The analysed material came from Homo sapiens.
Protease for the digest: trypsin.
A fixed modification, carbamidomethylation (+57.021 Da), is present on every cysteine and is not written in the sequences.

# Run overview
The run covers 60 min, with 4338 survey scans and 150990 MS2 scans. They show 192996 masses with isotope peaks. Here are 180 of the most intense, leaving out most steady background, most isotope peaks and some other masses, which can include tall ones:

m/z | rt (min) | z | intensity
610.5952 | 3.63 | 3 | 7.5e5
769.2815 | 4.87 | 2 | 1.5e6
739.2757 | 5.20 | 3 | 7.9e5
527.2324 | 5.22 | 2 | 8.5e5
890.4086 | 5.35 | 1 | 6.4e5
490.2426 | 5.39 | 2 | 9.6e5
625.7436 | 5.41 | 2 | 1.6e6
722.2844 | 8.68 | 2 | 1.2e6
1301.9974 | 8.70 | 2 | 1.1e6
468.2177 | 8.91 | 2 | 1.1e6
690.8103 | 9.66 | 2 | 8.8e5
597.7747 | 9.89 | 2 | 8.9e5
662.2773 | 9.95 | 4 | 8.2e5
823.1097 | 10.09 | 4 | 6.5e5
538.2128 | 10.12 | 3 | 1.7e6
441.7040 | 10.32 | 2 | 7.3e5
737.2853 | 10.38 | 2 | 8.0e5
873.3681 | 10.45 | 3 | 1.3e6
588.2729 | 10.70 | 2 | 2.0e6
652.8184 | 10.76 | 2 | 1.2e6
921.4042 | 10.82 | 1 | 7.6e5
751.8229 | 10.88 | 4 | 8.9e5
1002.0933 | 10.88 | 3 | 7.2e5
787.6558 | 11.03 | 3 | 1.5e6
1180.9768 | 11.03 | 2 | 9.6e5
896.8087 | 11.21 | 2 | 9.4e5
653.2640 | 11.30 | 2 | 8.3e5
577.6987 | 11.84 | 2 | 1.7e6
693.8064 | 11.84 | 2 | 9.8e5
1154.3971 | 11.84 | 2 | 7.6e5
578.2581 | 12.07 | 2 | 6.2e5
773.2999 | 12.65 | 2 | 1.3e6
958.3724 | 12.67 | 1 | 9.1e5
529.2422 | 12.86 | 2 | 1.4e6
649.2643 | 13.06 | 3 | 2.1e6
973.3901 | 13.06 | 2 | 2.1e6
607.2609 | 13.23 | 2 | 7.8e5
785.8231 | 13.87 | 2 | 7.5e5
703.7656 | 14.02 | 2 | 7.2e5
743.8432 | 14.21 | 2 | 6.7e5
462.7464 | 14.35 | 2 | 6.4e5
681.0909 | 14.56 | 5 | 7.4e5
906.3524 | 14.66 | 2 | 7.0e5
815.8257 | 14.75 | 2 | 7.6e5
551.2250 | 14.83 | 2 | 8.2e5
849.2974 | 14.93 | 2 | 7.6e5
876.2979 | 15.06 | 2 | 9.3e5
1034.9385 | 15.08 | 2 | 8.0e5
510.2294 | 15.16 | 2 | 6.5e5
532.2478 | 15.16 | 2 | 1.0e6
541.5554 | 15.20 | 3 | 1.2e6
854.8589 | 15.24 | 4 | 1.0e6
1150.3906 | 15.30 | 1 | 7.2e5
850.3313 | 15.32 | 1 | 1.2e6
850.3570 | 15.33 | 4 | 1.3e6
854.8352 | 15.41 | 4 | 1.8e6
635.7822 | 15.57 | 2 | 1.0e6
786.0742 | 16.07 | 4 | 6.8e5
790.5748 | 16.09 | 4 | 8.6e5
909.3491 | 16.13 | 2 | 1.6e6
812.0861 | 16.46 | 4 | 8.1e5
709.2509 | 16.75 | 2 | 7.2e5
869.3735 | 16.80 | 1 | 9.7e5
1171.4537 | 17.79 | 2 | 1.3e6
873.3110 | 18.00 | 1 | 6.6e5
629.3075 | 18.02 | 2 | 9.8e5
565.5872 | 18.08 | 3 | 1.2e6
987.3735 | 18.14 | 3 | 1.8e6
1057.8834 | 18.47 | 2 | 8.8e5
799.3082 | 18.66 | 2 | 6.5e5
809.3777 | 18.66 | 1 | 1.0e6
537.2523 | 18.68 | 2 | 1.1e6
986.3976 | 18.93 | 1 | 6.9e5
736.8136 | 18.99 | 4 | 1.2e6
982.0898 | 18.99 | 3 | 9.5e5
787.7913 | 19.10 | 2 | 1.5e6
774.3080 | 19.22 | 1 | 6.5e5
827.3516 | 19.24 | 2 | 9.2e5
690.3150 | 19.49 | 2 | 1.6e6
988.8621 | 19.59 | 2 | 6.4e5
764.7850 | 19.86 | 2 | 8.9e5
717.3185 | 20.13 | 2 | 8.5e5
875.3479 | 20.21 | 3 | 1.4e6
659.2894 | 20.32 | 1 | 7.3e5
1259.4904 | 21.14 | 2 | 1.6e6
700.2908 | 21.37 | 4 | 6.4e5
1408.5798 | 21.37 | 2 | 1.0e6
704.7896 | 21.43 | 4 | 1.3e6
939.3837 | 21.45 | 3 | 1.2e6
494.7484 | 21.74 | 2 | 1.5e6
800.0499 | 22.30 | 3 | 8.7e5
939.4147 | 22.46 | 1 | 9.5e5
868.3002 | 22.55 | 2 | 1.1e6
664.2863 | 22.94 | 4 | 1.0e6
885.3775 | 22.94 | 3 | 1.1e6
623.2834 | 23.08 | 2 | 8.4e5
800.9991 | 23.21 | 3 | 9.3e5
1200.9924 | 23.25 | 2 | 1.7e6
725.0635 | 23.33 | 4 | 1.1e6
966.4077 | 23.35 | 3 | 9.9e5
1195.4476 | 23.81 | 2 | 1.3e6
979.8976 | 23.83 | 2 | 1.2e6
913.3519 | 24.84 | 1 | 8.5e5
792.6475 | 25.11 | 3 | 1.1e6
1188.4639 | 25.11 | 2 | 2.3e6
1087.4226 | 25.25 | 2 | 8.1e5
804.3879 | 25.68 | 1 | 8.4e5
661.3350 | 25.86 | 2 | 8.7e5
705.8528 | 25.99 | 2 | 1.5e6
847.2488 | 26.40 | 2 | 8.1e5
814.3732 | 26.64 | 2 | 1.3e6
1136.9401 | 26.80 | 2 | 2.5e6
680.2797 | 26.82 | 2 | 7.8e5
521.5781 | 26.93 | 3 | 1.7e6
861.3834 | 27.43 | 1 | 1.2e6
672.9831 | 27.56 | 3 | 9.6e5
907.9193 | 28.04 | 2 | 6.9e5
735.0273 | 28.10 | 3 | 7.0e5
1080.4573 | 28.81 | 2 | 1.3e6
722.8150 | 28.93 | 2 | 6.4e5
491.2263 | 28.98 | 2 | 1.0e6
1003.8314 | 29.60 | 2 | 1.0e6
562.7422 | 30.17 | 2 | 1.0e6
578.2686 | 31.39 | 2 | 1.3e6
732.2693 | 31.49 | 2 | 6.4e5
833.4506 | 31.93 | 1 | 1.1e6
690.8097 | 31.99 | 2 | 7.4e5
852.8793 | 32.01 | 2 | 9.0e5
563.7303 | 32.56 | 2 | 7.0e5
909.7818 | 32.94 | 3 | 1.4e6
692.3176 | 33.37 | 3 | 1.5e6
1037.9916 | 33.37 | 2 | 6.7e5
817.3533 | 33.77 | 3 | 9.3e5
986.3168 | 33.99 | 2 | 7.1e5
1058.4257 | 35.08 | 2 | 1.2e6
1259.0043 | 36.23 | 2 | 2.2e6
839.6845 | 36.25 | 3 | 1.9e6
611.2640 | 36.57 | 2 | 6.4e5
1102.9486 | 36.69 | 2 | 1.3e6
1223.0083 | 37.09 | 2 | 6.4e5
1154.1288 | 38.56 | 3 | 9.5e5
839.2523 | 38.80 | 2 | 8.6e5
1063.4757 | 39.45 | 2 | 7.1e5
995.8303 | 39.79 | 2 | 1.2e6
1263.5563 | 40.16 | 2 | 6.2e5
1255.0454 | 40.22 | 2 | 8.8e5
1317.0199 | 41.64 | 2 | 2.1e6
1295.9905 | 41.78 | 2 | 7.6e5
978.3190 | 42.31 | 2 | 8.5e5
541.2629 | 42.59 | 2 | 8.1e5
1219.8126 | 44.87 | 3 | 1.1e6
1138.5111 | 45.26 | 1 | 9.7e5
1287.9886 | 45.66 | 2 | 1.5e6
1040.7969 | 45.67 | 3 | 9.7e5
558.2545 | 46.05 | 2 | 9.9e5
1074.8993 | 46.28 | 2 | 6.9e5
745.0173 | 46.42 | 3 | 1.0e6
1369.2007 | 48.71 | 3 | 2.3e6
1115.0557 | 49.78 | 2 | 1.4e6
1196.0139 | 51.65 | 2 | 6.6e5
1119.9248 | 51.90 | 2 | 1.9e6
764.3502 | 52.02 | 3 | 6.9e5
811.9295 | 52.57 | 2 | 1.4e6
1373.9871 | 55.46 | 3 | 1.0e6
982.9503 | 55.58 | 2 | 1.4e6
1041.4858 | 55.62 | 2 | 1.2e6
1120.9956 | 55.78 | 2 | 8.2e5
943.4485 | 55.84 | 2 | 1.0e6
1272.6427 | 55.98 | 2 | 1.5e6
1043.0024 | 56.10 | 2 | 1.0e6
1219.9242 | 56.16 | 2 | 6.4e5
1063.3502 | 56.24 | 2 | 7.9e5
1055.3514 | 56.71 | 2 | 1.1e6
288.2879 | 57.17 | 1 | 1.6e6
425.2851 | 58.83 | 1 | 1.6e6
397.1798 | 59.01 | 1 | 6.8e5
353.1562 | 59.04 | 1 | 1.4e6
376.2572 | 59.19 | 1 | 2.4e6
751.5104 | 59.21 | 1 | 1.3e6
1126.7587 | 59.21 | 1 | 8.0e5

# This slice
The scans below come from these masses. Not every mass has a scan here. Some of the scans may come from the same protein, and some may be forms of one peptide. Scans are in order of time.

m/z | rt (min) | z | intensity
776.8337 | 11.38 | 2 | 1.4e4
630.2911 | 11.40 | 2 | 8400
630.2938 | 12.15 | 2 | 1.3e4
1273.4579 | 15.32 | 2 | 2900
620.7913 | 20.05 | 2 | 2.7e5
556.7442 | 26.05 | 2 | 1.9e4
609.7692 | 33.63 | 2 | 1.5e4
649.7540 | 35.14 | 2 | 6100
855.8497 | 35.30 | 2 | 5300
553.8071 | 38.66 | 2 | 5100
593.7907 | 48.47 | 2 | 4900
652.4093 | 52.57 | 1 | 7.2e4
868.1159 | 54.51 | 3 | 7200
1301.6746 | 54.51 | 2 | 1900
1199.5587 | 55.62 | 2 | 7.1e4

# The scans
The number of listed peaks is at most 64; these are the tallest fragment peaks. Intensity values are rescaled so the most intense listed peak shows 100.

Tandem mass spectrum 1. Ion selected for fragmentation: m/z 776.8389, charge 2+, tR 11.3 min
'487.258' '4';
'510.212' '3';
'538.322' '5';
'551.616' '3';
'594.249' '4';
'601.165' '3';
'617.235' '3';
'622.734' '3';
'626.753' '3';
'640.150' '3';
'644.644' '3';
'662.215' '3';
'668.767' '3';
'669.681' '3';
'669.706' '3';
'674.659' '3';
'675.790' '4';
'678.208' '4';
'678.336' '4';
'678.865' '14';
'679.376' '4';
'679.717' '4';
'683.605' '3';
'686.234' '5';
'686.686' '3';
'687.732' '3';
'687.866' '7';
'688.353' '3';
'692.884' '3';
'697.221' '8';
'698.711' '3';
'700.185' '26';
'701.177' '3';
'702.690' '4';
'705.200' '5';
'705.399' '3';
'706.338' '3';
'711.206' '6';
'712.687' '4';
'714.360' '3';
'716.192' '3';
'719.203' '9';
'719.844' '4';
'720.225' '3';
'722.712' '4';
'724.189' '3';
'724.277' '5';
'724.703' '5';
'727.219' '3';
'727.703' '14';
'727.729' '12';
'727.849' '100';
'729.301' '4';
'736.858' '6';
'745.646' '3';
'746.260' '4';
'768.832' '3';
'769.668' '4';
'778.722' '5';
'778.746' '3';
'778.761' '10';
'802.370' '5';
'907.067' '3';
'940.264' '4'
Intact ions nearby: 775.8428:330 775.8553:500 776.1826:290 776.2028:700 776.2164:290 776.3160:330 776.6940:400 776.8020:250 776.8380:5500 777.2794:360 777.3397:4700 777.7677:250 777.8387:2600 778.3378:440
Peptide matches:
* GRPARPS(ph)PS(ph)PTGGR - tentative
Explained peaks:
727.849 p-H3PO4^2+
802.370 b7
538.322 b5
487.258 y5

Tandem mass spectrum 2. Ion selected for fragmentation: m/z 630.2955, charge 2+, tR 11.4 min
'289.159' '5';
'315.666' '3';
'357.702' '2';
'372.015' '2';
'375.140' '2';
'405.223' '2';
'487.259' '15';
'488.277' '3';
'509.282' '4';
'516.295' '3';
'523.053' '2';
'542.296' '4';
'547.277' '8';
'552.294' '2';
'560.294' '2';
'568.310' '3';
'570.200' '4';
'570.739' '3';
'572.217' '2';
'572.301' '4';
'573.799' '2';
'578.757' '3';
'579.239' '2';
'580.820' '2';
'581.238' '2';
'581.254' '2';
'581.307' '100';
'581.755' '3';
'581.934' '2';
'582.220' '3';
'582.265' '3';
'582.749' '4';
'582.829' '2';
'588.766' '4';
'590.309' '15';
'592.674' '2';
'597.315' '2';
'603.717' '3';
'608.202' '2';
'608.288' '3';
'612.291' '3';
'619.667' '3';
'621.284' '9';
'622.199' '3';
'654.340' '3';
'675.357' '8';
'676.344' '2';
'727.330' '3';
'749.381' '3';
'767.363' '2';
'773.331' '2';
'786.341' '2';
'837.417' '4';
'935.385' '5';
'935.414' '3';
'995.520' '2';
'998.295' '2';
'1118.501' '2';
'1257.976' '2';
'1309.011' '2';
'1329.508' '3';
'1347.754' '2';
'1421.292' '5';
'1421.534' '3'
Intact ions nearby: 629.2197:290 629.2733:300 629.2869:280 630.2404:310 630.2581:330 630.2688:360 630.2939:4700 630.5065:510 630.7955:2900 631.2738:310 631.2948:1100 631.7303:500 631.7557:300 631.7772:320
Peptide matches:
* PARPSPS(ph)PTGGR - tentative
Explained peaks:
581.307 p-H3PO4^2+
487.259 y5
621.284 p-H2O^2+
675.357 b7-H3PO4
935.385 y9
289.159 y3
837.417 y9-H3PO4
509.282 b5
405.223 b4-NH3
773.331 b7

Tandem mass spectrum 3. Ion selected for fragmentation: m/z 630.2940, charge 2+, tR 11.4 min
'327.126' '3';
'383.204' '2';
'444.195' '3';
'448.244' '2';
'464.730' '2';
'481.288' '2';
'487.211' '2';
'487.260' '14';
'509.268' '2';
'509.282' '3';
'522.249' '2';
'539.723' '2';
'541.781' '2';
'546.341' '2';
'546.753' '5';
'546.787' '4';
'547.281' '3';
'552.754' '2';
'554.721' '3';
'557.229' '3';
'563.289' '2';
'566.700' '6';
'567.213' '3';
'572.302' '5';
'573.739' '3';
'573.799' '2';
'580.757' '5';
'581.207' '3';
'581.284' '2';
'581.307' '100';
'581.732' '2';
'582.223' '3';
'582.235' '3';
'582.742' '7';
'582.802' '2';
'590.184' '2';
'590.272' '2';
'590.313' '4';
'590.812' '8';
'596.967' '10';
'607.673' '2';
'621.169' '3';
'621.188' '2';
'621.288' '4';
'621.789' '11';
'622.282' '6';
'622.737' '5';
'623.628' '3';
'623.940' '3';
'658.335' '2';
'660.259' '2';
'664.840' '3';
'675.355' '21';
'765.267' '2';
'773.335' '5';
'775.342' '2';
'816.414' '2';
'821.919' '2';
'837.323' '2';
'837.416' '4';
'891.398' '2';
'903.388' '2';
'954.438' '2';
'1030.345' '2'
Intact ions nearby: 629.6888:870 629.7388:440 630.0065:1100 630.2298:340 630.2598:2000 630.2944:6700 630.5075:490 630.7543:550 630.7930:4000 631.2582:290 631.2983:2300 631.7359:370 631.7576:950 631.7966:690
Peptide matches:
* PARPSPS(ph)PTGGR - tentative
Explained peaks:
581.307 p-H3PO4^2+
675.355 b7-H3PO4
487.260 y5
621.789 p-NH3^2+
773.335 b7
621.288 p-H2O^2+
837.416 y9-H3PO4
509.282 b5
481.288 a5

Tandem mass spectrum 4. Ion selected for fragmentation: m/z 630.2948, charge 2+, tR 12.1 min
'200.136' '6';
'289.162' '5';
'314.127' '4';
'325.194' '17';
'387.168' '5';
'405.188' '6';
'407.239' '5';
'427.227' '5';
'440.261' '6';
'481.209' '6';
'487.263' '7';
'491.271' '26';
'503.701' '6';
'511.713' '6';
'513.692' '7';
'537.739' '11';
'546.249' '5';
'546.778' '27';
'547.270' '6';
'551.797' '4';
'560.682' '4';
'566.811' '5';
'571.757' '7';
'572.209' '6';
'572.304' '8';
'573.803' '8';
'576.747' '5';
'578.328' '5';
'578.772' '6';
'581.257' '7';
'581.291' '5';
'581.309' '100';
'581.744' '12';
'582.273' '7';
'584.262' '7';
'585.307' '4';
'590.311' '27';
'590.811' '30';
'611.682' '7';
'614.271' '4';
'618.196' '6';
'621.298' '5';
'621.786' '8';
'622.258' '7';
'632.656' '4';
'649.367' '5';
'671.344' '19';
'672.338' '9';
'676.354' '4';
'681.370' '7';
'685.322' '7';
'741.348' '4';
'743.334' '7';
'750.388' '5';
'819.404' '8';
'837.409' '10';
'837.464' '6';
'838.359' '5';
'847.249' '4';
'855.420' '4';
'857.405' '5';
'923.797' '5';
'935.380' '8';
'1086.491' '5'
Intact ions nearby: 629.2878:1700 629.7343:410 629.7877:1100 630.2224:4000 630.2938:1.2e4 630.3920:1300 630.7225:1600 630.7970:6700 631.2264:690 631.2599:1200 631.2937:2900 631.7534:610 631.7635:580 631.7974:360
Peptide matches:
* PARPS(ph)PSPTGGR - firm
Explained peaks:
581.309 p-H3PO4^2+
491.271 b5-H3PO4
671.344 y7
325.194 b3
537.739 y10-NH3^2+
837.409 y9-H3PO4
621.786 p-NH3^2+
935.380 y9
487.263 y5
572.209 b5-NH3
621.298 p-H2O^2+
289.162 y3
387.168 b7^2+
838.359 y8
546.249 y10^2+

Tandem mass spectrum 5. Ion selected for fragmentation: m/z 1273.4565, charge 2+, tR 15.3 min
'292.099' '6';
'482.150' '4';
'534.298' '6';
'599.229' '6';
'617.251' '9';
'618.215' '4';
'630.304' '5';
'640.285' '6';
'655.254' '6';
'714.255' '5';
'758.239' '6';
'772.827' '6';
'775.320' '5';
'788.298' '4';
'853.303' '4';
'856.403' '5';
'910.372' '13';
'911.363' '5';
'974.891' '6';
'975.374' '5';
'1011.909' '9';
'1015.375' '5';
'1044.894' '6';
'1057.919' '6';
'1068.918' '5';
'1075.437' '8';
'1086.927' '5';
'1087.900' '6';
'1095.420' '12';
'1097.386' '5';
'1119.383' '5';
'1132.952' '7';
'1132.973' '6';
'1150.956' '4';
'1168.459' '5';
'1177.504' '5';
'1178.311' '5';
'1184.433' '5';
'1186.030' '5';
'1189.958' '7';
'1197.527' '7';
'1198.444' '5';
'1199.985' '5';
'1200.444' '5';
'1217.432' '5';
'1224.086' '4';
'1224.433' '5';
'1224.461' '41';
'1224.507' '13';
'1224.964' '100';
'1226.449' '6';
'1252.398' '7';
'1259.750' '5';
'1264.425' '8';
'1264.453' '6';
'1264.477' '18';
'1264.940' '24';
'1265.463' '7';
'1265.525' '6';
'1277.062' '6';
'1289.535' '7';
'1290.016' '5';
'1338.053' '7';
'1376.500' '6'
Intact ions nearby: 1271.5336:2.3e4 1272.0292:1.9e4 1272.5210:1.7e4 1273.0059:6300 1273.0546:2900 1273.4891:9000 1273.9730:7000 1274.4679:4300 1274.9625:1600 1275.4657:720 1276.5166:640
Peptide matches: no reliable match

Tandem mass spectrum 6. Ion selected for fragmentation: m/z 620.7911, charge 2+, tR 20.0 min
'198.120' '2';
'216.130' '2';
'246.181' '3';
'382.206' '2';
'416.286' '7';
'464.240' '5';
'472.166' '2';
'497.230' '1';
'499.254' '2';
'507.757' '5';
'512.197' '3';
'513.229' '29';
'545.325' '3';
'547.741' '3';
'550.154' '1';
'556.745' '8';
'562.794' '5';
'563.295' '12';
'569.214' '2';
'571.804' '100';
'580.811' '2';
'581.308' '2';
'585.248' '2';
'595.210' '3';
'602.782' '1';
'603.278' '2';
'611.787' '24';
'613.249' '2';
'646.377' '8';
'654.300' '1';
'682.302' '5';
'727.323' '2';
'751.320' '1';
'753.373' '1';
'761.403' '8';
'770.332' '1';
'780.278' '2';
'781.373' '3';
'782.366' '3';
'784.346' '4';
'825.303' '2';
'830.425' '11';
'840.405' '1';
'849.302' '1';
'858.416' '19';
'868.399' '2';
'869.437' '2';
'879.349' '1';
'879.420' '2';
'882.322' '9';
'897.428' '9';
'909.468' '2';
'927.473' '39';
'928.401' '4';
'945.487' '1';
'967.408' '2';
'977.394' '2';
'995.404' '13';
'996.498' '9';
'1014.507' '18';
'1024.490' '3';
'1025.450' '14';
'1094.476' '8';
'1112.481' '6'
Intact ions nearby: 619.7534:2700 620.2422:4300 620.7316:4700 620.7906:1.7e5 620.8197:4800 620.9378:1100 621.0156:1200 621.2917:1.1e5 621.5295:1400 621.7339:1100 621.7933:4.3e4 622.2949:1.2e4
Peptide matches:
* KSPS(ph)DTEGLVK - firm
Explained peaks:
571.804 p-H3PO4^2+
927.473 y9-H3PO4
513.229 y9^2+
611.787 p-H2O^2+
1014.507 y10-H3PO4
1025.450 y9
995.404 b9
830.425 y8-H3PO4
996.498 b10-H3PO4
882.322 b8
897.428 b9-H3PO4
1094.476 b10
646.377 y6
761.403 y7
556.745 y10^2+
416.286 y4
1112.481 y10
464.240 y9-H3PO4^2+
507.757 y10-H3PO4^2+
784.346 b8-H3PO4
928.401 y8
545.325 y5
595.210 b5
246.181 y2
547.741 b10^2+
825.303 b7
727.323 b7-H3PO4
977.394 b9-H2O
198.120 b2-H2O
967.408 a9
216.130 b2
382.206 b4-H3PO4
497.230 b5-H3PO4

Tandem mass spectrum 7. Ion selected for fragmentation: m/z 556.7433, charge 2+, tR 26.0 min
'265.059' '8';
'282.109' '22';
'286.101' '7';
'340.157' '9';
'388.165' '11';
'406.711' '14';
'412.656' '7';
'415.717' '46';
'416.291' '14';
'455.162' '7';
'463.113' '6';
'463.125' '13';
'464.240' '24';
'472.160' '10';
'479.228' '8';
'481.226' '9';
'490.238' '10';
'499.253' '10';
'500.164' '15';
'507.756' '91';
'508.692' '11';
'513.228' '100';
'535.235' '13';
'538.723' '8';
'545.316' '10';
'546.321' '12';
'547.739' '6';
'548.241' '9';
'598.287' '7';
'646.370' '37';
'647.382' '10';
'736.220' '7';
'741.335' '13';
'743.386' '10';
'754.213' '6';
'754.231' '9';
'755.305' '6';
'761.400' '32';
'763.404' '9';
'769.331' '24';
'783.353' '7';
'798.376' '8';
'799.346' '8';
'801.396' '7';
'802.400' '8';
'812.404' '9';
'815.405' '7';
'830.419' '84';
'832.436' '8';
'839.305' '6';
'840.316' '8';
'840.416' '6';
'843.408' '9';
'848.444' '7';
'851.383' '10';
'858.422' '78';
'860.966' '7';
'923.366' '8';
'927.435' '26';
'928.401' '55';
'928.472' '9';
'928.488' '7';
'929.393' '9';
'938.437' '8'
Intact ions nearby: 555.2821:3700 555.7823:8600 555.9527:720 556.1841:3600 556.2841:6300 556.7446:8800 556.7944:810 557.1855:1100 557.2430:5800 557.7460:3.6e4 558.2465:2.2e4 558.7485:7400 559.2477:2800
Relative to scan 6, the neutral mass is about 128.10 Da lighter. Shared peaks include scan 6's y4, y6, y7, y8 and y9^2+. Shifted by that mass: that scan's b8 to 754.231 (b7 here).
Peptide matches:
* SPS(ph)DTEGLVK - firm
Explained peaks:
513.228 y9^2+
507.756 p-H3PO4^2+
830.419 y8-H3PO4
928.401 y8
415.717 y8-H3PO4^2+
646.370 y6
761.400 y7
769.331 b8-H3PO4
464.240 y9-H3PO4^2+
416.291 y4
743.386 y7-H2O
548.241 p-NH3^2+
754.231 b7
265.059 int. PS(ph)
736.220 b7-H2O
547.739 p-H2O^2+

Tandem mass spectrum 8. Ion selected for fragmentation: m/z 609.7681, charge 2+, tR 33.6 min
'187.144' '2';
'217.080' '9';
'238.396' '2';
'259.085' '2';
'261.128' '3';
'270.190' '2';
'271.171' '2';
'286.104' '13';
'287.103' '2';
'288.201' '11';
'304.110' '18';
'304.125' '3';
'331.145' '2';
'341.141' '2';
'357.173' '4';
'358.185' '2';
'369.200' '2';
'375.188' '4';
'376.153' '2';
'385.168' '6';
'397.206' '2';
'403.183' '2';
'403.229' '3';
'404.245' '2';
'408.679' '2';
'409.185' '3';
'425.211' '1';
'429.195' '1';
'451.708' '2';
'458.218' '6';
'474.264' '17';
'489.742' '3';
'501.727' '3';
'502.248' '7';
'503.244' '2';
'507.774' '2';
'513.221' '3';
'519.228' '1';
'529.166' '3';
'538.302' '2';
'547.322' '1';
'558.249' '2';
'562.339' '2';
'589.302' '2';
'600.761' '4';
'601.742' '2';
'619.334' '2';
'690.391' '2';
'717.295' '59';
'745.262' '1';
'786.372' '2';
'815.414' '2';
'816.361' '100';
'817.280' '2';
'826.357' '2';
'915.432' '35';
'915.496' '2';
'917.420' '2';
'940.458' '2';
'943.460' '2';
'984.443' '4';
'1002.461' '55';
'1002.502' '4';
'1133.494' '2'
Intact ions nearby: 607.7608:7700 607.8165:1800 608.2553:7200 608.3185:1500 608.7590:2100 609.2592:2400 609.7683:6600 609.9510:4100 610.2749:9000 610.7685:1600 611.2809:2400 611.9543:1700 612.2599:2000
Peptide matches:
* SESVVY(ph)ADIR - firm
Explained peaks:
816.361 y6
717.295 y5
1002.461 y8
915.432 y7
304.110 b3
474.264 y4
286.104 b3-H2O
288.201 y2
217.080 b2
502.248 b5
385.168 b4-H2O
458.218 y7^2+
375.188 a4
600.761 p-H2O^2+
984.443 y8-H2O
403.229 y3
501.727 y8^2+
529.166 int. VY(ph)AD
403.183 b4
270.190 y2-H2O
271.171 y2-NH3
408.679 y6^2+
745.262 b6

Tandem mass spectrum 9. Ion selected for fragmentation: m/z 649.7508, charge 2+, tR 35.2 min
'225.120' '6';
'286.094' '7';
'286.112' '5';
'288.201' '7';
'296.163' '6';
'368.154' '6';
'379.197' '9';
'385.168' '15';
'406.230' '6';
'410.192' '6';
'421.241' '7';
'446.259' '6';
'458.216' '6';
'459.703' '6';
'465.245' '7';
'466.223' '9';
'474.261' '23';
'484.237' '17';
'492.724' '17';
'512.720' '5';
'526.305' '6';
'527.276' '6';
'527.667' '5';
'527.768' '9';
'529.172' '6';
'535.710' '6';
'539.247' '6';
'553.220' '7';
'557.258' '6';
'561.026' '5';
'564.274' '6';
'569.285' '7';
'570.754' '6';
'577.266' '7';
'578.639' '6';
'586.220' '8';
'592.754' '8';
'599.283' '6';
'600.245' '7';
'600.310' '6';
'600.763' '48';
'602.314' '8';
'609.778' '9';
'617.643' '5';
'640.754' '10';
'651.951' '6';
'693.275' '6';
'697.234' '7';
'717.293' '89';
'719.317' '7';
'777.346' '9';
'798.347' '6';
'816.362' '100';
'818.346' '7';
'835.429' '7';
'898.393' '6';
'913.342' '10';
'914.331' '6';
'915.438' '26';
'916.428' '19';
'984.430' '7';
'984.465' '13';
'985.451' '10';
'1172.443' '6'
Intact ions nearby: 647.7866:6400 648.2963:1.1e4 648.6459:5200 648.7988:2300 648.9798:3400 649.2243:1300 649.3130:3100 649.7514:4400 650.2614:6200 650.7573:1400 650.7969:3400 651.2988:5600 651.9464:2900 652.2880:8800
Against scan 8, the neutral mass is about 79.97 Da heavier. The peaks in common include scan 8's y2, y4, y5, y6, y7 and y7^2+.
Peptide matches:
* SES(ph)VVY(ph)ADIR - good
* S(ph)ESVVY(ph)ADIR - speculative
Too few site-determining ions to place the modification firmly.
Explained peaks (first sequence):
816.362 y6
717.293 y5
600.763 p-H3PO4^2+
915.438 y7
474.261 y4
484.237 b5-H3PO4
492.724 y8-H3PO4^2+
385.168 b4-H3PO4
984.465 y8-H3PO4
913.342 b8-H3PO4
640.754 p-H2O^2+
288.201 y2
458.216 y7^2+
798.347 y6-H2O
898.393 y7-NH3
557.258 y9-H3PO4^2+

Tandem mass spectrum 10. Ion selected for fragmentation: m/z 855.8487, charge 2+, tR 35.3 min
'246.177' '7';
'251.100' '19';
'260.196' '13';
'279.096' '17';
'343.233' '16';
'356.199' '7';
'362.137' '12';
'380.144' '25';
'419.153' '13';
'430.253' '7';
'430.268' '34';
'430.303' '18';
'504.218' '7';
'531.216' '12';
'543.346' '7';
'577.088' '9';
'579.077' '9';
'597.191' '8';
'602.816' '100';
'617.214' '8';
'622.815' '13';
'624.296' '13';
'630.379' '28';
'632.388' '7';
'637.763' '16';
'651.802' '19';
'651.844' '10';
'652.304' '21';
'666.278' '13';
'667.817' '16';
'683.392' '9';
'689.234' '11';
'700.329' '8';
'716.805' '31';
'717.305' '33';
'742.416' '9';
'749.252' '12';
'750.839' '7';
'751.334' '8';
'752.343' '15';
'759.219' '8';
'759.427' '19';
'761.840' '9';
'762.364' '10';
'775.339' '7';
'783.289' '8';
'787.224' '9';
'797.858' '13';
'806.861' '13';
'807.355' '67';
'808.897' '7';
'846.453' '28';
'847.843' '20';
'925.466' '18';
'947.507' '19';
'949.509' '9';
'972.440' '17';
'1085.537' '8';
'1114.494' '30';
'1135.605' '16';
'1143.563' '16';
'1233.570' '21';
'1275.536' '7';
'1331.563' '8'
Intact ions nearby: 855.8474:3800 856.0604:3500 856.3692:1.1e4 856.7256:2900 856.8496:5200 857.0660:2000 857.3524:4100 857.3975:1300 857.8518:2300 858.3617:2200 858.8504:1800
Peptide matches:
* DYTGCS(ph)TSESLSPVK - good
Explained peaks:
430.268 y4
717.305 y13^2+ 13C
716.805 y13^2+
1114.494 y10
630.379 y6
846.453 y8
380.144 b3
1233.570 y12-H3PO4
251.100 a2
759.427 y7
947.507 y9
279.096 b2
667.817 y13-H3PO4^2+
343.233 y3
637.763 y11^2+
666.278 y12^2+
419.153 b4-H2O
806.861 p-H3PO4^2+
362.137 b3-H2O
597.191 b5
1331.563 y12
543.346 y5
246.177 y2

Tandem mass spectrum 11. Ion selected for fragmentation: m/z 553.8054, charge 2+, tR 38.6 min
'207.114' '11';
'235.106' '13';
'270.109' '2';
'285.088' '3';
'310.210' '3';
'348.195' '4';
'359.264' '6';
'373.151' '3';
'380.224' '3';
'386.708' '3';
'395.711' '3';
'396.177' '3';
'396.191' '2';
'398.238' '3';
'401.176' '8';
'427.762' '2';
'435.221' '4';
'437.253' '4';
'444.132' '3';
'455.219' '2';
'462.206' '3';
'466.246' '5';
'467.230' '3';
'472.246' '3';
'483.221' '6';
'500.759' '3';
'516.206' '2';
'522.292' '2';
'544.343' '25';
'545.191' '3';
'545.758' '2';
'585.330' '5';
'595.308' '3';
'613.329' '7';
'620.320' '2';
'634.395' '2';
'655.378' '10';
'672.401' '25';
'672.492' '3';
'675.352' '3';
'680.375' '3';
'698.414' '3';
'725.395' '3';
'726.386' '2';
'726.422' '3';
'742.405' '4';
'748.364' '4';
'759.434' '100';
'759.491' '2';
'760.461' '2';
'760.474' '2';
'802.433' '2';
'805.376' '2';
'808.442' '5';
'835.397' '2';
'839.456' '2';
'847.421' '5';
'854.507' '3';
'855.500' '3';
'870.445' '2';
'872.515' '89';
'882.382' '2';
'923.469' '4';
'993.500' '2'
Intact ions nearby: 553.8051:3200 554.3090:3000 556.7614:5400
Peptide matches:
* SFLSQGQVLK - firm
Explained peaks:
759.434 y7
872.515 y8
672.401 y6
544.343 y5
235.106 b2
207.114 a2
655.378 y6-NH3
401.176 int. SQGQ
359.264 y3
847.421 b8
742.405 y7-NH3
435.221 b4
748.364 b7
348.195 b3
855.500 y8-NH3
854.507 y8-H2O
380.224 y7^2+
398.238 int. GQVL
427.762 y8-H2O^2+

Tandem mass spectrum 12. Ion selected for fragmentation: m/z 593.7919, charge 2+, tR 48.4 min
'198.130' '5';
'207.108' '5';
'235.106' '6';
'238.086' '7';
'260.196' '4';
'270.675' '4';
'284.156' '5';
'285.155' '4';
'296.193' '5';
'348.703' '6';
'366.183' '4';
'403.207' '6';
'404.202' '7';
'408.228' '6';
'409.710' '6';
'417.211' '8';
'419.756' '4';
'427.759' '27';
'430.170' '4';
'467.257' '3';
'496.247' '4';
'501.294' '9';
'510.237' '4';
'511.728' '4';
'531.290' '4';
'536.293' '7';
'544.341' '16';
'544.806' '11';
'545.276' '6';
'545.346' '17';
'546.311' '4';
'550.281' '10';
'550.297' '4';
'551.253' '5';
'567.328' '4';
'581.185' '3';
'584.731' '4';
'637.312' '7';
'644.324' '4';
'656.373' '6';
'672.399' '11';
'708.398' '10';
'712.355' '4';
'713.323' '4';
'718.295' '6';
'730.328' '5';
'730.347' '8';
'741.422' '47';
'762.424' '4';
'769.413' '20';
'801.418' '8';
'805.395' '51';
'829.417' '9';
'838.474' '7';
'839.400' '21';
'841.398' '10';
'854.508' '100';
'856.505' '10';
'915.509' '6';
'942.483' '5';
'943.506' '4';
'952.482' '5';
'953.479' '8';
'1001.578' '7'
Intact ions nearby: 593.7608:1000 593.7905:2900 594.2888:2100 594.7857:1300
Compared with scan 11, this peptide measures about 79.97 Da heavier. Recurring here: that scan's b2, y5 and y6. Shifted by that mass: scan 11's y7 to 839.400, y8 to 952.482.
Peptide matches:
* SFLS(ph)QGQVLK - firm
Explained peaks:
854.508 y8-H3PO4
741.422 y7-H3PO4
427.759 y8-H3PO4^2+
839.400 y7
544.341 y5
672.399 y6
544.806 p-H3PO4^2+
550.281 y9^2+
501.294 y9-H3PO4^2+
829.417 b8-H3PO4
730.347 b7-H3PO4
417.211 b4-H3PO4
1001.578 y9-H3PO4
235.106 b2
545.276 b5-H3PO4
952.482 y8
260.196 y2
285.155 int. GQV

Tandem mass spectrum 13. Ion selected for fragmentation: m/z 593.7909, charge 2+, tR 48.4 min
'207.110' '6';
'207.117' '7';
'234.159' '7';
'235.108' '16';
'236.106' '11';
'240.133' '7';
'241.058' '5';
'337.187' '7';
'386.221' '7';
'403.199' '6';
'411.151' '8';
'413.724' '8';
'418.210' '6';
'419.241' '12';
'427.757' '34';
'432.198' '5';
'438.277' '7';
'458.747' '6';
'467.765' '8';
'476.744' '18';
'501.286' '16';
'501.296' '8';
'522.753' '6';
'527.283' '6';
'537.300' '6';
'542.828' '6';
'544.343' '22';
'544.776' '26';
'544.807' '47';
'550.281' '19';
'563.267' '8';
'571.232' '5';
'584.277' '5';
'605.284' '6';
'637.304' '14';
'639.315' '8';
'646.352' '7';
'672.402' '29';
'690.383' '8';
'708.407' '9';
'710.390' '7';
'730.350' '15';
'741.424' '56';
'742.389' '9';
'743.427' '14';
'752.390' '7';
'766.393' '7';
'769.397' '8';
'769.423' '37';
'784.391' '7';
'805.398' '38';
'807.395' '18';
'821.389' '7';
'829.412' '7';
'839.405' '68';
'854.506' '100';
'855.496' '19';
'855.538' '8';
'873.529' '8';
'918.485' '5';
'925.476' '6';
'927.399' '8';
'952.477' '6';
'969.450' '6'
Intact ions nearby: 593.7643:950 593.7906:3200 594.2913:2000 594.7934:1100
The same precursor as scan 12 and at about the same time. The peaks in common include scan 12's b2, y5, y6, y7, y8 and y9^2+.
Peptide matches:
* SFLS(ph)QGQVLK - firm
Explained peaks:
854.506 y8-H3PO4
839.405 y7
741.424 y7-H3PO4
544.807 p-H3PO4^2+
427.757 y8-H3PO4^2+
672.402 y6
544.343 y5
550.281 y9^2+
476.744 y8^2+
235.108 b2
730.350 b7-H3PO4
927.399 b8
501.296 y9-H3PO4^2+
821.389 y7-H2O
829.412 b8-H3PO4
207.110 a2
952.477 y8

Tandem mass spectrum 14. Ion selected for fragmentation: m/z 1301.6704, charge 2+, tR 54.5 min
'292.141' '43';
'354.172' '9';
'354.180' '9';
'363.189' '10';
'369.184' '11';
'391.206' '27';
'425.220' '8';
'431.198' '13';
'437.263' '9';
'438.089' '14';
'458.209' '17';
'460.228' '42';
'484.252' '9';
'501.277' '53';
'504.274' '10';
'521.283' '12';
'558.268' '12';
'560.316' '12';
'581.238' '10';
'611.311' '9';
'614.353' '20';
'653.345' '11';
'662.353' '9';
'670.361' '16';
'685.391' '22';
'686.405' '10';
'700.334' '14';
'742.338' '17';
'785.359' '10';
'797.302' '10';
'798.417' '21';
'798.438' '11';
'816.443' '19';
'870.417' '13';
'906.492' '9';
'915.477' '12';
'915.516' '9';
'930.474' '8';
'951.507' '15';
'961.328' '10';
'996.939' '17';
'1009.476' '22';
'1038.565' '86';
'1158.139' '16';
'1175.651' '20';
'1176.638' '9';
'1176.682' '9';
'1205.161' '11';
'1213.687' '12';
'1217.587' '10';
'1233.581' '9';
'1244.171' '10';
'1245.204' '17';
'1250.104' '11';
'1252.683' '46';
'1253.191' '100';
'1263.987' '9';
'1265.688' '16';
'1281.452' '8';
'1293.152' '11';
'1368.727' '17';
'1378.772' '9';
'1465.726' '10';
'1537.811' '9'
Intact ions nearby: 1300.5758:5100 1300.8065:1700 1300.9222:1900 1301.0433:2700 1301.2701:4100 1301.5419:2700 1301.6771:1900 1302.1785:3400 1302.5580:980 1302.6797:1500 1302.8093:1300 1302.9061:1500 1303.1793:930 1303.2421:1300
Peptide matches:
* PGHVS(ph)PLQLTNIQVPQQALPTQR - firm
Explained peaks:
1253.191 p-H3PO4^2+ 13C
1038.565 y9
501.277 y4
1252.683 p-H3PO4^2+
292.141 b3
460.228 b5-H3PO4
391.206 b4
1009.476 b9
685.391 y6
798.417 b8-H3PO4
614.353 y5
1175.651 y21-H3PO4^2+
1265.688 y11
670.361 b7-H3PO4
1293.152 p-NH3^2+
1465.726 b13
1244.171 y22-H2O^2+
484.252 y4-NH3
1378.772 y12

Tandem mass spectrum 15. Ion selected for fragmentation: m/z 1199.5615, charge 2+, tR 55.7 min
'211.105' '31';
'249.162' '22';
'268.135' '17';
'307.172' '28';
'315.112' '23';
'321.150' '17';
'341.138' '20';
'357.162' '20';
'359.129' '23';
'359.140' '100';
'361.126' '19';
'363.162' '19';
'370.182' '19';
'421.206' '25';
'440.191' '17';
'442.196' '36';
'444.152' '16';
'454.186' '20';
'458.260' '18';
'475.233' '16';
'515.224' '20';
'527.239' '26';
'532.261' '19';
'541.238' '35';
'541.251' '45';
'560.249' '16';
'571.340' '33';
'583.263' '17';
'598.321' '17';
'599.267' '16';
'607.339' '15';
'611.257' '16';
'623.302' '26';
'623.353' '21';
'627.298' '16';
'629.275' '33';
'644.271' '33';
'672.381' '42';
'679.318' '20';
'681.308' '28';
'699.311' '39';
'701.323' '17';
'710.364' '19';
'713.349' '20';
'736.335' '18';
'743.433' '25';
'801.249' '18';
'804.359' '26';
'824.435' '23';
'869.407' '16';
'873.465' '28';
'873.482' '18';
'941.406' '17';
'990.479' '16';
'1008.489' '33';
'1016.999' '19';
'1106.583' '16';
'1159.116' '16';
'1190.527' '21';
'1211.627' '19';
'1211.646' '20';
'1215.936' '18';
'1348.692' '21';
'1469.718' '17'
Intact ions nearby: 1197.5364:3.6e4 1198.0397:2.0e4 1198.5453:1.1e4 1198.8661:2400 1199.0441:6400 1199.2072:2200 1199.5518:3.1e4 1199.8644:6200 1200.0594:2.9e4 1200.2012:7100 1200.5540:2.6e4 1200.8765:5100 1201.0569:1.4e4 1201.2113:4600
Peptide matches:
* GEVPCTVTSASPLEEATLS(ph)ELK - good
Explained peaks:
672.381 y6-H3PO4
644.271 b6
571.340 y5-H3PO4
743.433 y7-H3PO4
1211.646 y11-H3PO4
458.260 y4-H3PO4
869.407 y16-NH3^2+

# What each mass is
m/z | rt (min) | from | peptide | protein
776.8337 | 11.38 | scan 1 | GRPARPS(ph)PS(ph)PTGGR (uncertain) | CCDC61, if the peptide is right
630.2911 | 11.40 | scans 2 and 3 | PARPSPS(ph)PTGGR (uncertain) | CCDC61, if the peptide is right
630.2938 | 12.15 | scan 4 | PARPS(ph)PSPTGGR | CCDC61
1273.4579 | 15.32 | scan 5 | unknown | -
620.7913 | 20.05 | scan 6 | KSPS(ph)DTEGLVK | MPZL1
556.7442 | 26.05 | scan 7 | SPS(ph)DTEGLVK | MPZL1
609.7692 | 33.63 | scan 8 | SESVVY(ph)ADIR | MPZL1
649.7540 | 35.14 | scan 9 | SES(ph)VVY(ph)ADIR (site uncertain) | MPZL1
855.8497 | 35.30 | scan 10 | DYTGCS(ph)TSESLSPVK | MPZL1
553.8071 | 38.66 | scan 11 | SFLSQGQVLK | ATP5PO
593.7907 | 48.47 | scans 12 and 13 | SFLS(ph)QGQVLK | ATP5PO
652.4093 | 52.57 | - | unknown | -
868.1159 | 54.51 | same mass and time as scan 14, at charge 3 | PGHVS(ph)PLQLTNIQVPQQALPTQR | RFX1
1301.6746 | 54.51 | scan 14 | PGHVS(ph)PLQLTNIQVPQQALPTQR | RFX1
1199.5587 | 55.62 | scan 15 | GEVPCTVTSASPLEEATLS(ph)ELK | ATP5PO

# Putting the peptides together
- Scans 6, 7, 8, 9 and 10: 4 peptides of Myelin protein zero-like protein 1 (MPZL1, O95297). These scans cover residues 199-213, 218-228 and 258-267 of its 269 residues.
- Scans 11, 12, 13 and 15: 2 peptides of ATP synthase peripheral stalk subunit OSCP, mitochondrial (ATP5PO, P48047). These scans cover residues 137-158 and 163-172 of its 213 residues.